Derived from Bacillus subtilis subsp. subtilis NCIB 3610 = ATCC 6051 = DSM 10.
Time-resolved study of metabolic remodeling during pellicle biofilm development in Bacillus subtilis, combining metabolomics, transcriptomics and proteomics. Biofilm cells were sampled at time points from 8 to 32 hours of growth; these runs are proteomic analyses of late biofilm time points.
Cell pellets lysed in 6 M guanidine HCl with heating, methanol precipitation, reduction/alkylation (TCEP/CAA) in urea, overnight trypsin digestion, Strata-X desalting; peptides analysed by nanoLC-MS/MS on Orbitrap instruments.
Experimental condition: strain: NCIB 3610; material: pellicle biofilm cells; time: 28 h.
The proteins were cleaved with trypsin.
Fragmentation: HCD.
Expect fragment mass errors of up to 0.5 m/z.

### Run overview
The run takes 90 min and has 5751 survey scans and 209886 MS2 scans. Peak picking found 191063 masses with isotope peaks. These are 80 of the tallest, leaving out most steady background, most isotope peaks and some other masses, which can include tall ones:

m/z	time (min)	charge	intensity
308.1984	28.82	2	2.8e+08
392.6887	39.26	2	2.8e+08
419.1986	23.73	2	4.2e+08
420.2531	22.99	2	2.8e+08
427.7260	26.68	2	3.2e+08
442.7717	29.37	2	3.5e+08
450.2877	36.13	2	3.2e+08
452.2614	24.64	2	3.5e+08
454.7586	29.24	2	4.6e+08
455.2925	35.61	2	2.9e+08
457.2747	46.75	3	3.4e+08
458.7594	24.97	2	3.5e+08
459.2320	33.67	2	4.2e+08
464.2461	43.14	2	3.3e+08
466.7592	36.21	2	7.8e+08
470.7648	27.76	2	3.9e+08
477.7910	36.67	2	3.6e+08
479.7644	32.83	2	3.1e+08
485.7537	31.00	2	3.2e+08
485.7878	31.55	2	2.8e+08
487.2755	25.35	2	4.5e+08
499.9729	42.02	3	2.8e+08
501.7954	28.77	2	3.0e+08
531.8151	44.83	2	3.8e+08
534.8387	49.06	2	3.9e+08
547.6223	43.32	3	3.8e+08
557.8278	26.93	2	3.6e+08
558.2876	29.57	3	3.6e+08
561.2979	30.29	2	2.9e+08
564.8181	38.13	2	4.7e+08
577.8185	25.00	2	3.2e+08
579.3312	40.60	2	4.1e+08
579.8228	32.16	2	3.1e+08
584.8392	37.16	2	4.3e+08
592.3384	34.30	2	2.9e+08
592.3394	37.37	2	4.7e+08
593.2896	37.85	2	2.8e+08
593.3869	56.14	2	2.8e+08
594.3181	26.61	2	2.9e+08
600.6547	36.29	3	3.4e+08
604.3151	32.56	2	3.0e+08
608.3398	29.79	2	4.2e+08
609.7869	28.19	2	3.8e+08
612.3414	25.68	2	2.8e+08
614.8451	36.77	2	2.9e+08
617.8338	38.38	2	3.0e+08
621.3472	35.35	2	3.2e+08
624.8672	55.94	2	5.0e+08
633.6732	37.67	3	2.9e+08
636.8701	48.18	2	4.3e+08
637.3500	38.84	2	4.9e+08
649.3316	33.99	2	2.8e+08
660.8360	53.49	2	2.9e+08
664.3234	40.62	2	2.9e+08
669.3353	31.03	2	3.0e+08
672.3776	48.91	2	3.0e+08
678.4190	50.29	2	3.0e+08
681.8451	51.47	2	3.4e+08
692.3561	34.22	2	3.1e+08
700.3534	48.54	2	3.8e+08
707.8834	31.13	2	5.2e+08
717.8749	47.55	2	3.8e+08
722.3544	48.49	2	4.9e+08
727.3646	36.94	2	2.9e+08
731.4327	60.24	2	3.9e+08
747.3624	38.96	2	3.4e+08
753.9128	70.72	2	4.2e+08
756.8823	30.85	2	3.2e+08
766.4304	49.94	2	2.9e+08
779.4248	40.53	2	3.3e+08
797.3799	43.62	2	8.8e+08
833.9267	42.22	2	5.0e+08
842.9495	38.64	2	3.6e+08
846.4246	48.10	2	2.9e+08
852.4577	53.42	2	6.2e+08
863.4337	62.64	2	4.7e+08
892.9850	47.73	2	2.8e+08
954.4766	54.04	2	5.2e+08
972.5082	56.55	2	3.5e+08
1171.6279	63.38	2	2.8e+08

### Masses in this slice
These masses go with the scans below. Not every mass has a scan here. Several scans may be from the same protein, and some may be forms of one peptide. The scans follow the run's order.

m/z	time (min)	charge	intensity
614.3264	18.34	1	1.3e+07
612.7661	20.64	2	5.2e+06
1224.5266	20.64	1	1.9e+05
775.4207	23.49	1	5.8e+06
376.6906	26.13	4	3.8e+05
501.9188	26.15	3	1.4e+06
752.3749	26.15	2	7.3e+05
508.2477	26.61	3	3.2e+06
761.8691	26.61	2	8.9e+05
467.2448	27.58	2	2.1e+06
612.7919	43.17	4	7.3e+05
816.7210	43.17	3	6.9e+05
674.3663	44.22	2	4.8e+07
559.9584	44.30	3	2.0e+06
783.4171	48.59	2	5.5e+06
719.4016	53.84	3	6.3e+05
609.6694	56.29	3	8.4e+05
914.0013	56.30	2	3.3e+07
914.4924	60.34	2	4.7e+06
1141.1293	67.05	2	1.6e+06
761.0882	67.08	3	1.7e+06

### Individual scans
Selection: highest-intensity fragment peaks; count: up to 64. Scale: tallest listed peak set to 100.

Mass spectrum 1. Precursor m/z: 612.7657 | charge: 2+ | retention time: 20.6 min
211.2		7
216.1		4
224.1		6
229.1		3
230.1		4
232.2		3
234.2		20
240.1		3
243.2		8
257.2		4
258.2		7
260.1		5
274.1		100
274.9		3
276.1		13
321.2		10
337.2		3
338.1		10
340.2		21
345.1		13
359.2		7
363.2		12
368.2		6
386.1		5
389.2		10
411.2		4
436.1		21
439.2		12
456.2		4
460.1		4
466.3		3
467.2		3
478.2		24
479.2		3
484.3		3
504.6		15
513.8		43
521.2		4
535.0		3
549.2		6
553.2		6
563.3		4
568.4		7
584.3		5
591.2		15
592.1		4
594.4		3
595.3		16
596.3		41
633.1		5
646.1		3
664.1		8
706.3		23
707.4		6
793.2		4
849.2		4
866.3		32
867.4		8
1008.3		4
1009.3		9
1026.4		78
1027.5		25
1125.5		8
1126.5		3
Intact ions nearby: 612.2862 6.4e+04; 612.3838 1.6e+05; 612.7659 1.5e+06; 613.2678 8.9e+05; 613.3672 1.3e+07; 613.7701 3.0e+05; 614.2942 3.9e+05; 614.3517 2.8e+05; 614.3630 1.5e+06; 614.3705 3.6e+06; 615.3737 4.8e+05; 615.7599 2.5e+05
Ion assignments:
m/z 234.2: y2 +SK
m/z 363.2: y3 +E
m/z 478.2: y4 +D
m/z 591.2: y5 +I
m/z 706.3: y6 +D
m/z 866.3: y7 +C[Carbamidomethyl]
m/z 1026.4: y8 +C[Carbamidomethyl]
m/z 513.8: y8^2
m/z 1125.5: y9 +V
m/z 563.3: y9^2
m/z 359.2: b3 +VVC[Carbamidomethyl]
m/z 216.1: y2-H2O
m/z 345.1: y3-H2O
m/z 460.1: y4-H2O
m/z 849.2: y7-NH3
m/z 1008.3: y8-H2O
m/z 1009.3: y8-NH3
m/z 504.6: y8-H2O^2
m/z 479.2: y4 M+1
m/z 592.1: y5 M+1
m/z 707.4: y6 M+1
m/z 867.4: y7 M+1
m/z 1027.5: y8 M+1
m/z 1126.5: y9 M+1
Peptide call: VVC[Carbamidomethyl]C[Carbamidomethyl]DIDESK (confidence 99%)

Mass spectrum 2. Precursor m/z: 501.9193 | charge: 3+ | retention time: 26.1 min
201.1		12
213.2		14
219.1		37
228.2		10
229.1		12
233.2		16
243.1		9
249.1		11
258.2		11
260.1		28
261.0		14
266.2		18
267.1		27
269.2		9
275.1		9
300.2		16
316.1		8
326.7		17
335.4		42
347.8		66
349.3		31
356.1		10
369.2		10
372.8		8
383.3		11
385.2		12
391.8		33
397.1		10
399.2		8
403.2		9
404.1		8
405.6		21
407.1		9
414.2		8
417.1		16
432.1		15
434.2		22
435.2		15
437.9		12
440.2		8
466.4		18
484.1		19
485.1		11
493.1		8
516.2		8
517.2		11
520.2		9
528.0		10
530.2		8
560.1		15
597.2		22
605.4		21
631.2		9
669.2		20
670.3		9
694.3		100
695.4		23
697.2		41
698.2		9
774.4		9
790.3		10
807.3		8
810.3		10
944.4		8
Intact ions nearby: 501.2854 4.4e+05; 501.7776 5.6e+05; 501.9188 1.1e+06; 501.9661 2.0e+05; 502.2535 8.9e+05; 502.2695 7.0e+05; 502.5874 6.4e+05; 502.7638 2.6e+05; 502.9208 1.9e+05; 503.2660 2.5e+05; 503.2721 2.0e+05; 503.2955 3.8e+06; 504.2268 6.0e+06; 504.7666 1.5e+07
Ion assignments:
m/z 260.1: y2 +LK
m/z 434.2: y4 +SS
m/z 597.2: y5 +Y
m/z 694.3: y6 +P
m/z 347.8: y6^2
m/z 807.3: y7 +L
m/z 944.4: y8 +H
m/z 605.4: y10^2 +HQ
m/z 432.1: b3 +YMH
m/z 560.1: b4 +Q
m/z 697.2: b5 +H
m/z 349.3: b5^2
m/z 810.3: b6 +L
m/z 405.6: b6^2
m/z 243.1: y2-NH3
m/z 417.1: y4-NH3
m/z 414.2: b3-H2O
m/z 669.2: a5
m/z 695.4: y6 M+1
m/z 698.2: b5 M+1
Peptide call: YMHQHLPYSSLK (confidence 99%)

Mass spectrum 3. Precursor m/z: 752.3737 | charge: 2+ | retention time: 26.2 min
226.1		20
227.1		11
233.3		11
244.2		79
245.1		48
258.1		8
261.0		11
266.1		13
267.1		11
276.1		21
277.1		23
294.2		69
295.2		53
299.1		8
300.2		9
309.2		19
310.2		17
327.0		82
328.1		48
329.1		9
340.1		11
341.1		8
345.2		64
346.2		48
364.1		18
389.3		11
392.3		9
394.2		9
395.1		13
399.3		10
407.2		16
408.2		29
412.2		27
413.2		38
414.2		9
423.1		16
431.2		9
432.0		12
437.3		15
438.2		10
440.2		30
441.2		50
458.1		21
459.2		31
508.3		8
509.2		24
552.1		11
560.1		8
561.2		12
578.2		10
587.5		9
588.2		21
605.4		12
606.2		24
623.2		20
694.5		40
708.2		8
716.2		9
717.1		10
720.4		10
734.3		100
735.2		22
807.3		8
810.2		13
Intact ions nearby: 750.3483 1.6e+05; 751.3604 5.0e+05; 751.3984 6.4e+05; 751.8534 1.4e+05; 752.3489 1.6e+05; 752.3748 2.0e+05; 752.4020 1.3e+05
The same neutral mass as scan 2, at another charge and at about the same time. The peaks in common include scan 2's b3, b4, y6 and y7.
Ion assignments:
m/z 694.5: y6
m/z 807.3: y7 +L
m/z 432.0: b3 +YMH
m/z 560.1: b4 +Q
m/z 277.1: b2-H2O
Peptide call: YMHQHLPYSSLK (confidence 90%)

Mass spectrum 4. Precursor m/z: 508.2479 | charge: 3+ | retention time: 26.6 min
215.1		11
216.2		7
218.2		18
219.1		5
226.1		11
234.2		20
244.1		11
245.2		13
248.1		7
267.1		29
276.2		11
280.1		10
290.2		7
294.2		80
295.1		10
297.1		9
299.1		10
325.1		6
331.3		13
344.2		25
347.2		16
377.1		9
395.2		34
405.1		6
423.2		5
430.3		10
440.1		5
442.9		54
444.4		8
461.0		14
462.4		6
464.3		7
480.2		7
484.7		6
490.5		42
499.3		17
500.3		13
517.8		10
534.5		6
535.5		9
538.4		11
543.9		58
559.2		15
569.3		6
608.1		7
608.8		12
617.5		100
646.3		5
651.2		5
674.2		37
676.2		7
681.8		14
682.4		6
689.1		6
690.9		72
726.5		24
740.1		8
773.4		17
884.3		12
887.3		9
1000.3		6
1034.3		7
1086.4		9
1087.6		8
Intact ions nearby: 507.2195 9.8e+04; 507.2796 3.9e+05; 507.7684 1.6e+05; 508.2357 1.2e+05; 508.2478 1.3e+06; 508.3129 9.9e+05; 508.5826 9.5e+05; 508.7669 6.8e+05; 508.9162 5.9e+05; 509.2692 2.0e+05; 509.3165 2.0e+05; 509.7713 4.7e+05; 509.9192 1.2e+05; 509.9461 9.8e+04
Ion assignments:
m/z 234.2: y2 +SK
m/z 347.2: y3 +L
m/z 462.4: y4 +D
m/z 884.3: y7 +HRE
m/z 442.9: y7^2
m/z 1086.4: y9 +SD
m/z 543.9: y9^2
m/z 617.5: y10^2 +F
m/z 690.9: y11^2 +F
m/z 461.0: y11^3
m/z 726.5: y12^2 +A
m/z 484.7: y12^3
m/z 290.2: b3 +AAF
m/z 689.1: b12^2
m/z 681.8: y11-H2O^2
m/z 1087.6: y9 M+1
Peptide call: AAFFSDHREDLSK (confidence 99%)

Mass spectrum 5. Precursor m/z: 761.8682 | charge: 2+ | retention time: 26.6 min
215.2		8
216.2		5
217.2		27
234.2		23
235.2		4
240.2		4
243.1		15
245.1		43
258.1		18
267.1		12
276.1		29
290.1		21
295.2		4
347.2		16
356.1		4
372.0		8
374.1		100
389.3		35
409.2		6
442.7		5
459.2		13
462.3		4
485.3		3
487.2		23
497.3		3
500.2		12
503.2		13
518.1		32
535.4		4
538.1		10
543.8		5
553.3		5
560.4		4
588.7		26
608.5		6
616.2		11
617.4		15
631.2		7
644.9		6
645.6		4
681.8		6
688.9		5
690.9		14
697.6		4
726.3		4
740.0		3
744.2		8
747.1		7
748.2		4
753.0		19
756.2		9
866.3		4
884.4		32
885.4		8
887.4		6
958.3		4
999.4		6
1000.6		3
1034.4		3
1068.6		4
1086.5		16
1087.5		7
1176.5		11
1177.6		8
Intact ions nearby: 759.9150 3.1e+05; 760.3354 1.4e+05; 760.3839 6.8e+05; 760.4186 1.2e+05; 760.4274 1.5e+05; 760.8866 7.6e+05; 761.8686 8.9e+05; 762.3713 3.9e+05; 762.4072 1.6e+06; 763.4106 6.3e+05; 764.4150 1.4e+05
Same neutral mass as scan 4, at another charge and at about the same time. Recurring here: scan 4's y4, y7, y7^2, y9, y9^2, y10^2, y11^2 and y12^2.
Ion assignments:
m/z 234.2: y2 +SK
m/z 347.2: y3 +L
m/z 462.3: y4 +D
m/z 374.1: y6^2 +RE
m/z 884.4: y7 +H
m/z 442.7: y7^2
m/z 999.4: y8 +D
m/z 500.2: y8^2
m/z 1086.5: y9 +S
m/z 543.8: y9^2
m/z 617.4: y10^2 +F
m/z 690.9: y11^2 +F
m/z 726.3: y12^2 +A
m/z 290.1: b3 +AAF
m/z 1176.5: b10
m/z 588.7: b10^2
m/z 866.3: y7-H2O
m/z 409.2: a4
m/z 753.0: prec-H2O^2
m/z 885.4: y7 M+1
m/z 1000.6: y8 M+1
m/z 1087.5: y9 M+1
m/z 1177.6: b10 M+1
Peptide call: AAFFSDHREDLSK (confidence 99%)

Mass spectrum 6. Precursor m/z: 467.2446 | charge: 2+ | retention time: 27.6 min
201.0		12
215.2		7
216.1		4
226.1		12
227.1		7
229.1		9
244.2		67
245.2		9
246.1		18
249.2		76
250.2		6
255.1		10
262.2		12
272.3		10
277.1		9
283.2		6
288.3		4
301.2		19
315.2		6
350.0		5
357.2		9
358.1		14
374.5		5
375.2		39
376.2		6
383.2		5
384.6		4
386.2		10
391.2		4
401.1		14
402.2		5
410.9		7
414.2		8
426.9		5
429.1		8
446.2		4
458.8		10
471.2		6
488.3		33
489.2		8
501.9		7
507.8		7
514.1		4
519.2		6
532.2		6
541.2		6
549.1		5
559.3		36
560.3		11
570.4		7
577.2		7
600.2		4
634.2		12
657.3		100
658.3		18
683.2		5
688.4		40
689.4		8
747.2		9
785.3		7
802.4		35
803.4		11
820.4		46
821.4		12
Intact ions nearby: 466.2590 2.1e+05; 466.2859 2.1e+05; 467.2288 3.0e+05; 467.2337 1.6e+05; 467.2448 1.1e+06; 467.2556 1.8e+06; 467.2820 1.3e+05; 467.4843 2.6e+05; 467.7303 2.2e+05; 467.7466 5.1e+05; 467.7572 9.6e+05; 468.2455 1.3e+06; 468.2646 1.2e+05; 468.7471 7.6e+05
Ion assignments:
m/z 262.2: y2 +SR
m/z 375.2: y3 +L
m/z 488.3: y4 +I
m/z 688.4: y6 +EA
m/z 802.4: y7 +N
m/z 246.1: b2 +MN
m/z 446.2: b4 +EA
m/z 229.1: b2-NH3
m/z 358.1: b3-NH3
m/z 429.1: b4-NH3
m/z 541.2: b5-H2O
m/z 357.2: y3-H2O or b3-H2O
m/z 559.3: y5 or b5
m/z 376.2: y3 M+1
m/z 489.2: y4 M+1
m/z 689.4: y6 M+1
m/z 803.4: y7 M+1
Peptide call: MNEAILSR (confidence 90%); alternatively MNSLLNNK (confidence 5%)
The evidence is split between these peptides.

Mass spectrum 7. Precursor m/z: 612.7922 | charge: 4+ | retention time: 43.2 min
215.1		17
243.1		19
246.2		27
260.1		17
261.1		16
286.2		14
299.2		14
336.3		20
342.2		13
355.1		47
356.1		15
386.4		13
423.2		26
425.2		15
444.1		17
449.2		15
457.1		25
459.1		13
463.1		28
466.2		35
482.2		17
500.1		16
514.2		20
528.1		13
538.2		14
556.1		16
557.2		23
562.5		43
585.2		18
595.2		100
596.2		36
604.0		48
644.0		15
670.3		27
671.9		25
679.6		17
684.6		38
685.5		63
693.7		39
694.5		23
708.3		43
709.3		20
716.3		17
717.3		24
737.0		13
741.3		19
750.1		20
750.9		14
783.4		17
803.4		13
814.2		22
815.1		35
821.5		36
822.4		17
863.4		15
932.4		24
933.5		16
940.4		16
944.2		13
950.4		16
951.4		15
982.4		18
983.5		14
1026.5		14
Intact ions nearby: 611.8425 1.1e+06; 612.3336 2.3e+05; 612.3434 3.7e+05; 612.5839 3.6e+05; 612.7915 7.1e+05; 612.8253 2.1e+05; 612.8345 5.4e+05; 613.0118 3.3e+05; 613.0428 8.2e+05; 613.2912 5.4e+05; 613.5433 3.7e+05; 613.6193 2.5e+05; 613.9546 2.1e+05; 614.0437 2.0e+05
Ion assignments:
m/z 260.1: y2 +LK
m/z 423.2: y3 +Y
m/z 538.2: y4 +D
m/z 595.2: y5 +G
m/z 708.3: y6 +I
m/z 821.5: y7 +L
m/z 355.1: b3 +GHC[Carbamidomethyl]
m/z 944.2: b8
m/z 693.7: b12^2
m/z 243.1: y2-NH3
m/z 803.4: y7-H2O
m/z 741.3: b13-H2O^2
m/z 356.1: b3 M+1
m/z 596.2: y5 M+1
m/z 709.3: y6 M+1
m/z 822.4: y7 M+1
Peptide call: GHC[Carbamidomethyl]PHMSHPDETIQLIGDYLK (confidence 99%)

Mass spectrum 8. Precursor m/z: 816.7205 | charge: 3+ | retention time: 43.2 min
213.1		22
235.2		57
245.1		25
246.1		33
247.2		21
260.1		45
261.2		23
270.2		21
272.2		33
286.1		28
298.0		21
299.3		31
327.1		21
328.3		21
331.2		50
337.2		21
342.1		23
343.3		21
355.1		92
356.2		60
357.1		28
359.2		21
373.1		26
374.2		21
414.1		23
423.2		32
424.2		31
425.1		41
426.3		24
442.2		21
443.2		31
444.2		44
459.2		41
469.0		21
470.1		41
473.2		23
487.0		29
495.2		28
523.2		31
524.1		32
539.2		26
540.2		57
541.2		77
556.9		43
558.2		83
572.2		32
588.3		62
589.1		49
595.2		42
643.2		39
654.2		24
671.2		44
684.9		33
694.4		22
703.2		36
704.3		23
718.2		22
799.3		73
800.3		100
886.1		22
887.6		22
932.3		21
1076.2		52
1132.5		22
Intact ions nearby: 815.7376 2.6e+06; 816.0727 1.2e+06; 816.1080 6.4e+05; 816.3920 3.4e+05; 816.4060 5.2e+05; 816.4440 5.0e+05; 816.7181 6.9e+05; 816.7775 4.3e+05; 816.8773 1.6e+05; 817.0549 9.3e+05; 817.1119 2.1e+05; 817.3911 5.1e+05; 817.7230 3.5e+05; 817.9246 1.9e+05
Same neutral mass as scan 7, at another charge and at about the same time. Recurring here: scan 7's b3, y2, y3 and y5.
Ion assignments:
m/z 260.1: y2 +LK
m/z 423.2: y3 +Y
m/z 595.2: y5 +GD
m/z 355.1: b3 +GHC[Carbamidomethyl]
m/z 643.2: b11^2
m/z 932.3: y8-NH3
m/z 327.1: a3
Peptide call: GHC[Carbamidomethyl]PHMSHPDETIQLIGDYLK (confidence 90%)

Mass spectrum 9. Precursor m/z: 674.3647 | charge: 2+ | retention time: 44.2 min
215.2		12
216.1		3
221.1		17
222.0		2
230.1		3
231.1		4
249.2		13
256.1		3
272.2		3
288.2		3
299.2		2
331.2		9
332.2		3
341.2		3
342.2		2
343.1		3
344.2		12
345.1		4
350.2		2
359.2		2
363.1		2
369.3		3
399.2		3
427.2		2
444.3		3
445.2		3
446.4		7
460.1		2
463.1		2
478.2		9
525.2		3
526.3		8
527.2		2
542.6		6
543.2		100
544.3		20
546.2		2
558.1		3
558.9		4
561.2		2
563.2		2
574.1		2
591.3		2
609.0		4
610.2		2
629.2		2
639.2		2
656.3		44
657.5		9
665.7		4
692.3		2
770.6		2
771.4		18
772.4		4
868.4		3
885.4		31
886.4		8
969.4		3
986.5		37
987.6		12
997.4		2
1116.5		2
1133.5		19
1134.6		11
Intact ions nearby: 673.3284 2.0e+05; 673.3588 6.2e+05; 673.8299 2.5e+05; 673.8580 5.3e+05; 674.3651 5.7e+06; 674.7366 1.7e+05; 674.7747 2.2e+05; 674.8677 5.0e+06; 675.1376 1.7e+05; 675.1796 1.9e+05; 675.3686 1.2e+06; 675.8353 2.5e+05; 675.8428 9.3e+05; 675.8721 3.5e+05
Ion assignments:
m/z 288.2: y2 +IR
m/z 359.2: y3 +A
m/z 543.2: y5 +PS
m/z 656.3: y6 +I
m/z 771.4: y7 +D
m/z 885.4: y8 +N
m/z 986.5: y9 +T
m/z 1133.5: y10 +F
m/z 215.2: b2 +LT
m/z 463.1: b4 +FT
m/z 692.3: b6 +ND
m/z 341.2: y3-H2O
m/z 525.2: y5-H2O
m/z 526.3: y5-NH3
m/z 868.4: y8-NH3
m/z 969.4: y9-NH3
m/z 1116.5: y10-NH3
m/z 344.2: b3-H2O
m/z 527.2: y5-NH3 M+1
m/z 544.3: y5 M+1
m/z 657.5: y6 M+1
m/z 772.4: y7 M+1
m/z 886.4: y8 M+1
m/z 987.6: y9 M+1
m/z 1134.6: y10 M+1
Peptide call: LTFTNDIPSAIR (confidence 90%)

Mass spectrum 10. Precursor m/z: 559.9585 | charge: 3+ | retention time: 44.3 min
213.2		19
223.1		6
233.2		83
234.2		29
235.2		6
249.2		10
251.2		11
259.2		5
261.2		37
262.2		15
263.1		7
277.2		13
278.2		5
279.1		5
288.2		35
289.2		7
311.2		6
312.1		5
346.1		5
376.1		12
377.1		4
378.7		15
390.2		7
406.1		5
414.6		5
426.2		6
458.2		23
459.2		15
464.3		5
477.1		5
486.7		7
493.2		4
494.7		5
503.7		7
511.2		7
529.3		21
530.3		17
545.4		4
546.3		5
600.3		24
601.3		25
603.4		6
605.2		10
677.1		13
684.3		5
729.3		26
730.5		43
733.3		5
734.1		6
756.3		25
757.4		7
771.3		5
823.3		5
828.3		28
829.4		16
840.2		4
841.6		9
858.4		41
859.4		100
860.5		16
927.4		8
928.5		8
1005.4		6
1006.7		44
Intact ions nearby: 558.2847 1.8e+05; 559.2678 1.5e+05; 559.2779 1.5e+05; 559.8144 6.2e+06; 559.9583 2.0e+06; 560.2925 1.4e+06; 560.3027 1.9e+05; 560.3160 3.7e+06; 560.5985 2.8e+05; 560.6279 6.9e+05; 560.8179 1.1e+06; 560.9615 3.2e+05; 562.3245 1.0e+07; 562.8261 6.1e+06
Ion assignments:
m/z 288.2: y2 +LR
m/z 684.3: y6
m/z 771.3: y7 +S
m/z 828.3: y8 +G
m/z 414.6: y8^2
m/z 277.2: y8^3
m/z 927.4: y9 +V
m/z 464.3: y9^2
m/z 603.4: y11^2 +DY
m/z 677.1: y12^2 +F
m/z 213.2: b2 +VI
m/z 829.4: y8 M+1
Peptide call: VILFDYVGSGHSDLR (confidence 90%)

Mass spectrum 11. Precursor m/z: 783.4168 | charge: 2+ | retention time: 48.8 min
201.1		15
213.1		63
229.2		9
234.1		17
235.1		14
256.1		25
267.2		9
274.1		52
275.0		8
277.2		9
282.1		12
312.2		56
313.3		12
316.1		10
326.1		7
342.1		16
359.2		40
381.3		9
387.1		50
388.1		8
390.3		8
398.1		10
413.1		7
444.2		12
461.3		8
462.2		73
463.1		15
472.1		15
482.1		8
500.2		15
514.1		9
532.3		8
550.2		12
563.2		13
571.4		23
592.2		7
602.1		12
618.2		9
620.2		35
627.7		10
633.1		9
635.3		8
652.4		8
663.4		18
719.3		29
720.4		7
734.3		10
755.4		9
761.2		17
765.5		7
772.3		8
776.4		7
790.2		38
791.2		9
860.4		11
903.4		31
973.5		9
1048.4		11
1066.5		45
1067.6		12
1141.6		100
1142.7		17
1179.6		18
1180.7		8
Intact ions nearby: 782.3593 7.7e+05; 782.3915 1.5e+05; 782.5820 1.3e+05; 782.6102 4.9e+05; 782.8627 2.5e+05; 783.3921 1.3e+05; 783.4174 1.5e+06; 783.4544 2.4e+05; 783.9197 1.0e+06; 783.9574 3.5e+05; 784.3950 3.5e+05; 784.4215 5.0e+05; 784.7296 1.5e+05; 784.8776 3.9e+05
Ion assignments:
m/z 234.1: y2 +SK
m/z 462.2: y4 +PM
m/z 563.2: y5 +T
m/z 620.2: y6 +G
m/z 719.3: y7 +V
m/z 790.2: y8 +A
m/z 903.4: y9 +I
m/z 1066.5: y10 +Y
m/z 1179.6: y11 +I
m/z 274.1: b3 +ASD
m/z 387.1: b4 +I
m/z 500.2: b5 +I
m/z 663.4: b6 +Y
m/z 776.4: b7 +I
m/z 444.2: y4-H2O
m/z 256.1: b3-H2O
m/z 482.1: b5-H2O
m/z 359.2: a4
m/z 472.1: a5
m/z 635.3: a6
m/z 388.1: b4 M+1
m/z 463.1: y4 M+1
m/z 720.4: y7 M+1
m/z 791.2: y8 M+1
m/z 1067.6: y10 M+1
m/z 1180.7: y11 M+1
Peptide call: ASDIIYIAVGTPMSK (confidence 99%)

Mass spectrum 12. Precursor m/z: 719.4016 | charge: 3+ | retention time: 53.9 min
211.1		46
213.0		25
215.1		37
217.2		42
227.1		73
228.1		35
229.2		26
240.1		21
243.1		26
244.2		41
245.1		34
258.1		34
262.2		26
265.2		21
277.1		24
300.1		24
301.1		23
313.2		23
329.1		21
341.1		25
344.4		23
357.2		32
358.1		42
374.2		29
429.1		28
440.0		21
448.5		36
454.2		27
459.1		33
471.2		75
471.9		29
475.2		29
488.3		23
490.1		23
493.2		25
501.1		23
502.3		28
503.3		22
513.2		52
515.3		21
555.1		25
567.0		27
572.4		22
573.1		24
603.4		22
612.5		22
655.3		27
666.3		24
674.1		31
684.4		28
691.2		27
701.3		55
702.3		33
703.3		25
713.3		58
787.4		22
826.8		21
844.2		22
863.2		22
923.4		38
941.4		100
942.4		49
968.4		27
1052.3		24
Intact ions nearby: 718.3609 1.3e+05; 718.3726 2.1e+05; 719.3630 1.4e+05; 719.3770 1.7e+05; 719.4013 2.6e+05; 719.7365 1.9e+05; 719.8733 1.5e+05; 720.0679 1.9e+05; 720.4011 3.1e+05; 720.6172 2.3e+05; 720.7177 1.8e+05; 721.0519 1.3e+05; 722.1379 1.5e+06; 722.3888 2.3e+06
Ion assignments:
m/z 488.3: y4
m/z 603.4: y5 +D
m/z 787.4: y7 +LA
m/z 844.2: y8 +G
m/z 941.4: y9 +P
m/z 329.1: b3 +SLK
m/z 501.1: b5 +N[Deamidated]G
m/z 713.3: b7 +VI
m/z 357.2: b7^2
m/z 923.4: b9 +PI
m/z 471.2: y9^2 or y4-NH3
m/z 674.1: y6 or y12^2
m/z 942.4: y9 M+1
Peptide call: SLKN[Deamidated]GVIPIYEPGLADLVEK (confidence 90%)

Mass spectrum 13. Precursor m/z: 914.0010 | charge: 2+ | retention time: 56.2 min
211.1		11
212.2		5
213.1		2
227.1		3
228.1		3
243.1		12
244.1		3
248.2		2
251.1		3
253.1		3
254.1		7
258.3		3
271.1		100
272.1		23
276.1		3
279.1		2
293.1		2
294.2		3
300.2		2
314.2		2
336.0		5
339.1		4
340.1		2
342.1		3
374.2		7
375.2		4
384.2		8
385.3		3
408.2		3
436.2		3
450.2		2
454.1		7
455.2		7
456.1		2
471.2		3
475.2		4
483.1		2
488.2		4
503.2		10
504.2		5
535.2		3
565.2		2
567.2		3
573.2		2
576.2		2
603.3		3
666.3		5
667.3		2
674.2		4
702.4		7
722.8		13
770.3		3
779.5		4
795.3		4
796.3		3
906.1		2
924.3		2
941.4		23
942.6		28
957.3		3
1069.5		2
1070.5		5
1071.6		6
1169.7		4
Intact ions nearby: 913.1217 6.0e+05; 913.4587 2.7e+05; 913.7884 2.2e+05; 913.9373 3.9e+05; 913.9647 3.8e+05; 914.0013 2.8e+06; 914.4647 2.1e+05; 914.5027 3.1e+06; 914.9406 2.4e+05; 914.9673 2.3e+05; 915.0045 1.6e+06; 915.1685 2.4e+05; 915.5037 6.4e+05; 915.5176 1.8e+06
Against scan 12, this peptide measures about 329.20 Da lighter. Recurring here: that scan's y4, y5 and y9. Moved by the same mass: that scan's b7 to 384.2 (b4 here).
Ion assignments:
m/z 276.1: y2 +EK
m/z 375.2: y3 +V
m/z 488.2: y4 +L
m/z 603.3: y5 +D
m/z 941.4: y9
m/z 1070.5: y10 +E
m/z 722.8: y13^2 +PIY
m/z 271.1: b3 +NGV
m/z 384.2: b4 +I
m/z 253.1: b3-H2O
m/z 254.1: b3-NH3
m/z 576.2: b6-H2O
m/z 243.1: a3
m/z 385.3: b4 M+1
Peptide call: NGVIPIYEPGLADLVEK (confidence 99%)

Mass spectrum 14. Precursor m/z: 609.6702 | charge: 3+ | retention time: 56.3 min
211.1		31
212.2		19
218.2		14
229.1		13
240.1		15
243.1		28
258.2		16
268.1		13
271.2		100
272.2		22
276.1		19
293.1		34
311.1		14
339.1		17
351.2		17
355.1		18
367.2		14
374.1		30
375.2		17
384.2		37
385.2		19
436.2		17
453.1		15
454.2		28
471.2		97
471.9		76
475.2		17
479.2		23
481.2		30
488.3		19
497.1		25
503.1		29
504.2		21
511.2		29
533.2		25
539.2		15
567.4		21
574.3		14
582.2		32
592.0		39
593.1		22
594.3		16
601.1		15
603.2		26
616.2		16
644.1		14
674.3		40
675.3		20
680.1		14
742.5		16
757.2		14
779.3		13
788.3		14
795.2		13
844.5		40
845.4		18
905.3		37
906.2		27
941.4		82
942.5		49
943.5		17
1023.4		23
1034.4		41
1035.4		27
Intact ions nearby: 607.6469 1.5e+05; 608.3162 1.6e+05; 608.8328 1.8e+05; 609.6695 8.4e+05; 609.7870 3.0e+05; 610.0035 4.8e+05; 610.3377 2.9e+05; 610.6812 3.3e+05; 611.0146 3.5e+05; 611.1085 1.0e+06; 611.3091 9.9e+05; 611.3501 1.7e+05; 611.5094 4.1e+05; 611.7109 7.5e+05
The same neutral mass as scan 13, in a different charge state and at about the same time. Shared peaks include that scan's b3, b4, y2, y3, y4, y5 and y9.
Ion assignments:
m/z 276.1: y2 +EK
m/z 375.2: y3 +V
m/z 488.3: y4 +L
m/z 603.2: y5 +D
m/z 674.3: y6 +A
m/z 844.5: y8 +GL
m/z 941.4: y9 +P
m/z 471.2: y9^2
m/z 271.2: b3 +NGV
m/z 384.2: b4 +I
m/z 481.2: b5 +P
m/z 367.2: b4-NH3
m/z 243.1: a3
m/z 675.3: y6 M+1
m/z 845.4: y8 M+1
m/z 942.5: y9 M+1
Peptide call: NGVIPIYEPGLADLVEK (confidence 99%)

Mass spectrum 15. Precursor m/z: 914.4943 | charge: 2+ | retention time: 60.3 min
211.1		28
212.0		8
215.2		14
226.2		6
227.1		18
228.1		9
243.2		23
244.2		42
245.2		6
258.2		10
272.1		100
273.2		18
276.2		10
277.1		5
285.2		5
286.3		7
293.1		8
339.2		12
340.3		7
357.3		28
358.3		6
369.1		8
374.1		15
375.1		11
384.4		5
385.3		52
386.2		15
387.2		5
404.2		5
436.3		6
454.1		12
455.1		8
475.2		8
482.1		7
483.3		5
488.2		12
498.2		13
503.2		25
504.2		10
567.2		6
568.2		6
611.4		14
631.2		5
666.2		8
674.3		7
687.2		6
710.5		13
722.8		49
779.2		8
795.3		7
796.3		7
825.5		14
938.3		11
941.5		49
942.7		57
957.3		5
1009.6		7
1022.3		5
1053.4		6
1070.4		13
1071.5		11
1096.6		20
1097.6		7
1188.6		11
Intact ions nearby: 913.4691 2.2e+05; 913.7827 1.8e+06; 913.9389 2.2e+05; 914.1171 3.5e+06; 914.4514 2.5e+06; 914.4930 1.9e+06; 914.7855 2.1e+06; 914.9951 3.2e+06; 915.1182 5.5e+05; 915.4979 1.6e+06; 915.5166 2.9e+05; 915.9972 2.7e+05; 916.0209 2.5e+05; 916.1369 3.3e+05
Compared with scan 14, the neutral mass is about 0.99 Da heavier. Shared peaks include that scan's y2, y4, y6 and y9.
Ion assignments:
m/z 276.2: y2 +EK
m/z 488.2: y4 +LV
m/z 674.3: y6 +AD
m/z 941.5: y9 +PGL
m/z 1070.4: y10 +E
m/z 722.8: y13^2 +PIY
m/z 779.2: y14^2 +I
m/z 272.1: b3 +N[Deamidated]GV
m/z 385.3: b4 +I
m/z 482.1: b5 +P
m/z 258.2: y2-H2O
m/z 1053.4: y10-NH3
m/z 244.2: a3
m/z 454.1: a5
m/z 357.3: a4 or y3-H2O
m/z 386.2: b4 M+1
m/z 1071.5: y10 M+1
Peptide call: N[Deamidated]GVIPIYEPGLADLVEK (confidence 95%)

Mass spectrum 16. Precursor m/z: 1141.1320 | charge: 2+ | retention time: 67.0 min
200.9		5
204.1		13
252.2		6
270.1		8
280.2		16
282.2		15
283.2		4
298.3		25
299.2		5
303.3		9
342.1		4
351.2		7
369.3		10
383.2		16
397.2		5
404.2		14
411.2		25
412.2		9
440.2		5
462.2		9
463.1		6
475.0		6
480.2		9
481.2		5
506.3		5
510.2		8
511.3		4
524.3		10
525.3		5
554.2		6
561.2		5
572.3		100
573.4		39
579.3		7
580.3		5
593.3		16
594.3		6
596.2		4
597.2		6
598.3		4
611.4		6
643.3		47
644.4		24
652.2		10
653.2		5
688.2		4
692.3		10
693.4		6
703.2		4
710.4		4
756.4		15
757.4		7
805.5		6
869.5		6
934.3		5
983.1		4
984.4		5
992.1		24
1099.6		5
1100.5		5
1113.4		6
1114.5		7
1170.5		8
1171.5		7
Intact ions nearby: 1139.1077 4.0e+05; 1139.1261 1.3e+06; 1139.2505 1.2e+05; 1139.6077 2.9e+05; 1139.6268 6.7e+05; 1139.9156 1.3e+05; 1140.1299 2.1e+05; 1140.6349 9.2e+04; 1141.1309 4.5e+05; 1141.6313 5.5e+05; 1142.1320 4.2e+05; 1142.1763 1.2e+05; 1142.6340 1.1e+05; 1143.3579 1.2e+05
Ion assignments:
m/z 204.1: y2 +GK
m/z 303.3: y3 +V
m/z 404.2: y4 +T
m/z 572.3: y6 +PA
m/z 643.3: y7 +A
m/z 756.4: y8 +I
m/z 869.5: y9 +I
m/z 984.4: y10 +D
m/z 1099.6: y11 +D
m/z 1170.5: y12 +A
m/z 397.2: b4
m/z 597.2: b6 +SL
m/z 710.4: b7 +I
m/z 554.2: y6-H2O
m/z 282.2: b3-H2O
m/z 579.3: b6-H2O
m/z 692.3: b7-H2O
m/z 805.5: b8-H2O
m/z 369.3: a4
m/z 573.4: y6 M+1
m/z 644.4: y7 M+1
m/z 757.4: y8 M+1
Peptide call: VTVPSLILQC[Carbamidomethyl]ADDIIAPATVGK (confidence 99%)

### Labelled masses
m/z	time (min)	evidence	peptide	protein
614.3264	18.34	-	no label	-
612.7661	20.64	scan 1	VVC[Carbamidomethyl]C[Carbamidomethyl]DIDESK	tuaD
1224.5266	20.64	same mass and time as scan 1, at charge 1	VVC[Carbamidomethyl]C[Carbamidomethyl]DIDESK	tuaD
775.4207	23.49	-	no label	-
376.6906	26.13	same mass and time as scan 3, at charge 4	YMHQHLPYSSLK	rsbQ
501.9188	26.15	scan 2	YMHQHLPYSSLK	rsbQ
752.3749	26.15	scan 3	YMHQHLPYSSLK	rsbQ
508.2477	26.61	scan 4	AAFFSDHREDLSK	rsbQ
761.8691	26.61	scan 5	AAFFSDHREDLSK	rsbQ
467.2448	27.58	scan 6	MNEAILSR	rsbQ
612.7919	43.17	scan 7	GHC[Carbamidomethyl]PHMSHPDETIQLIGDYLK	rsbQ
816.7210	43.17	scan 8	GHC[Carbamidomethyl]PHMSHPDETIQLIGDYLK	rsbQ
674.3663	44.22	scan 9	LTFTNDIPSAIR	tuaD
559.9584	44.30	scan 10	VILFDYVGSGHSDLR	rsbQ
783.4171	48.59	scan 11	ASDIIYIAVGTPMSK	tuaD
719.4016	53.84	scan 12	SLKN[Deamidated]GVIPIYEPGLADLVEK	tuaD
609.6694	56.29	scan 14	NGVIPIYEPGLADLVEK	tuaD
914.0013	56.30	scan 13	NGVIPIYEPGLADLVEK	tuaD
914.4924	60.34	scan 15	N[Deamidated]GVIPIYEPGLADLVEK	tuaD
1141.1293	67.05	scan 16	VTVPSLILQC[Carbamidomethyl]ADDIIAPATVGK	rsbQ
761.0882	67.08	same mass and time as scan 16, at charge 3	VTVPSLILQC[Carbamidomethyl]ADDIIAPATVGK	rsbQ

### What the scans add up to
- Scans 1, 9, 11, 12, 13, 14 and 15: 5 peptides of UDP-glucose 6-dehydrogenase TuaD (tuaD, O32271). These scans cover residues 27-36, 39-58 and 65-91 of its 461 residues.
- Scans 2, 3, 4, 5, 6, 7, 8, 10 and 16: 6 peptides of Sigma factor SigB regulation protein RsbQ (rsbQ, O07015). These scans cover residues 1-8, 47-61, 194-240 and 246-266 of its 269 residues.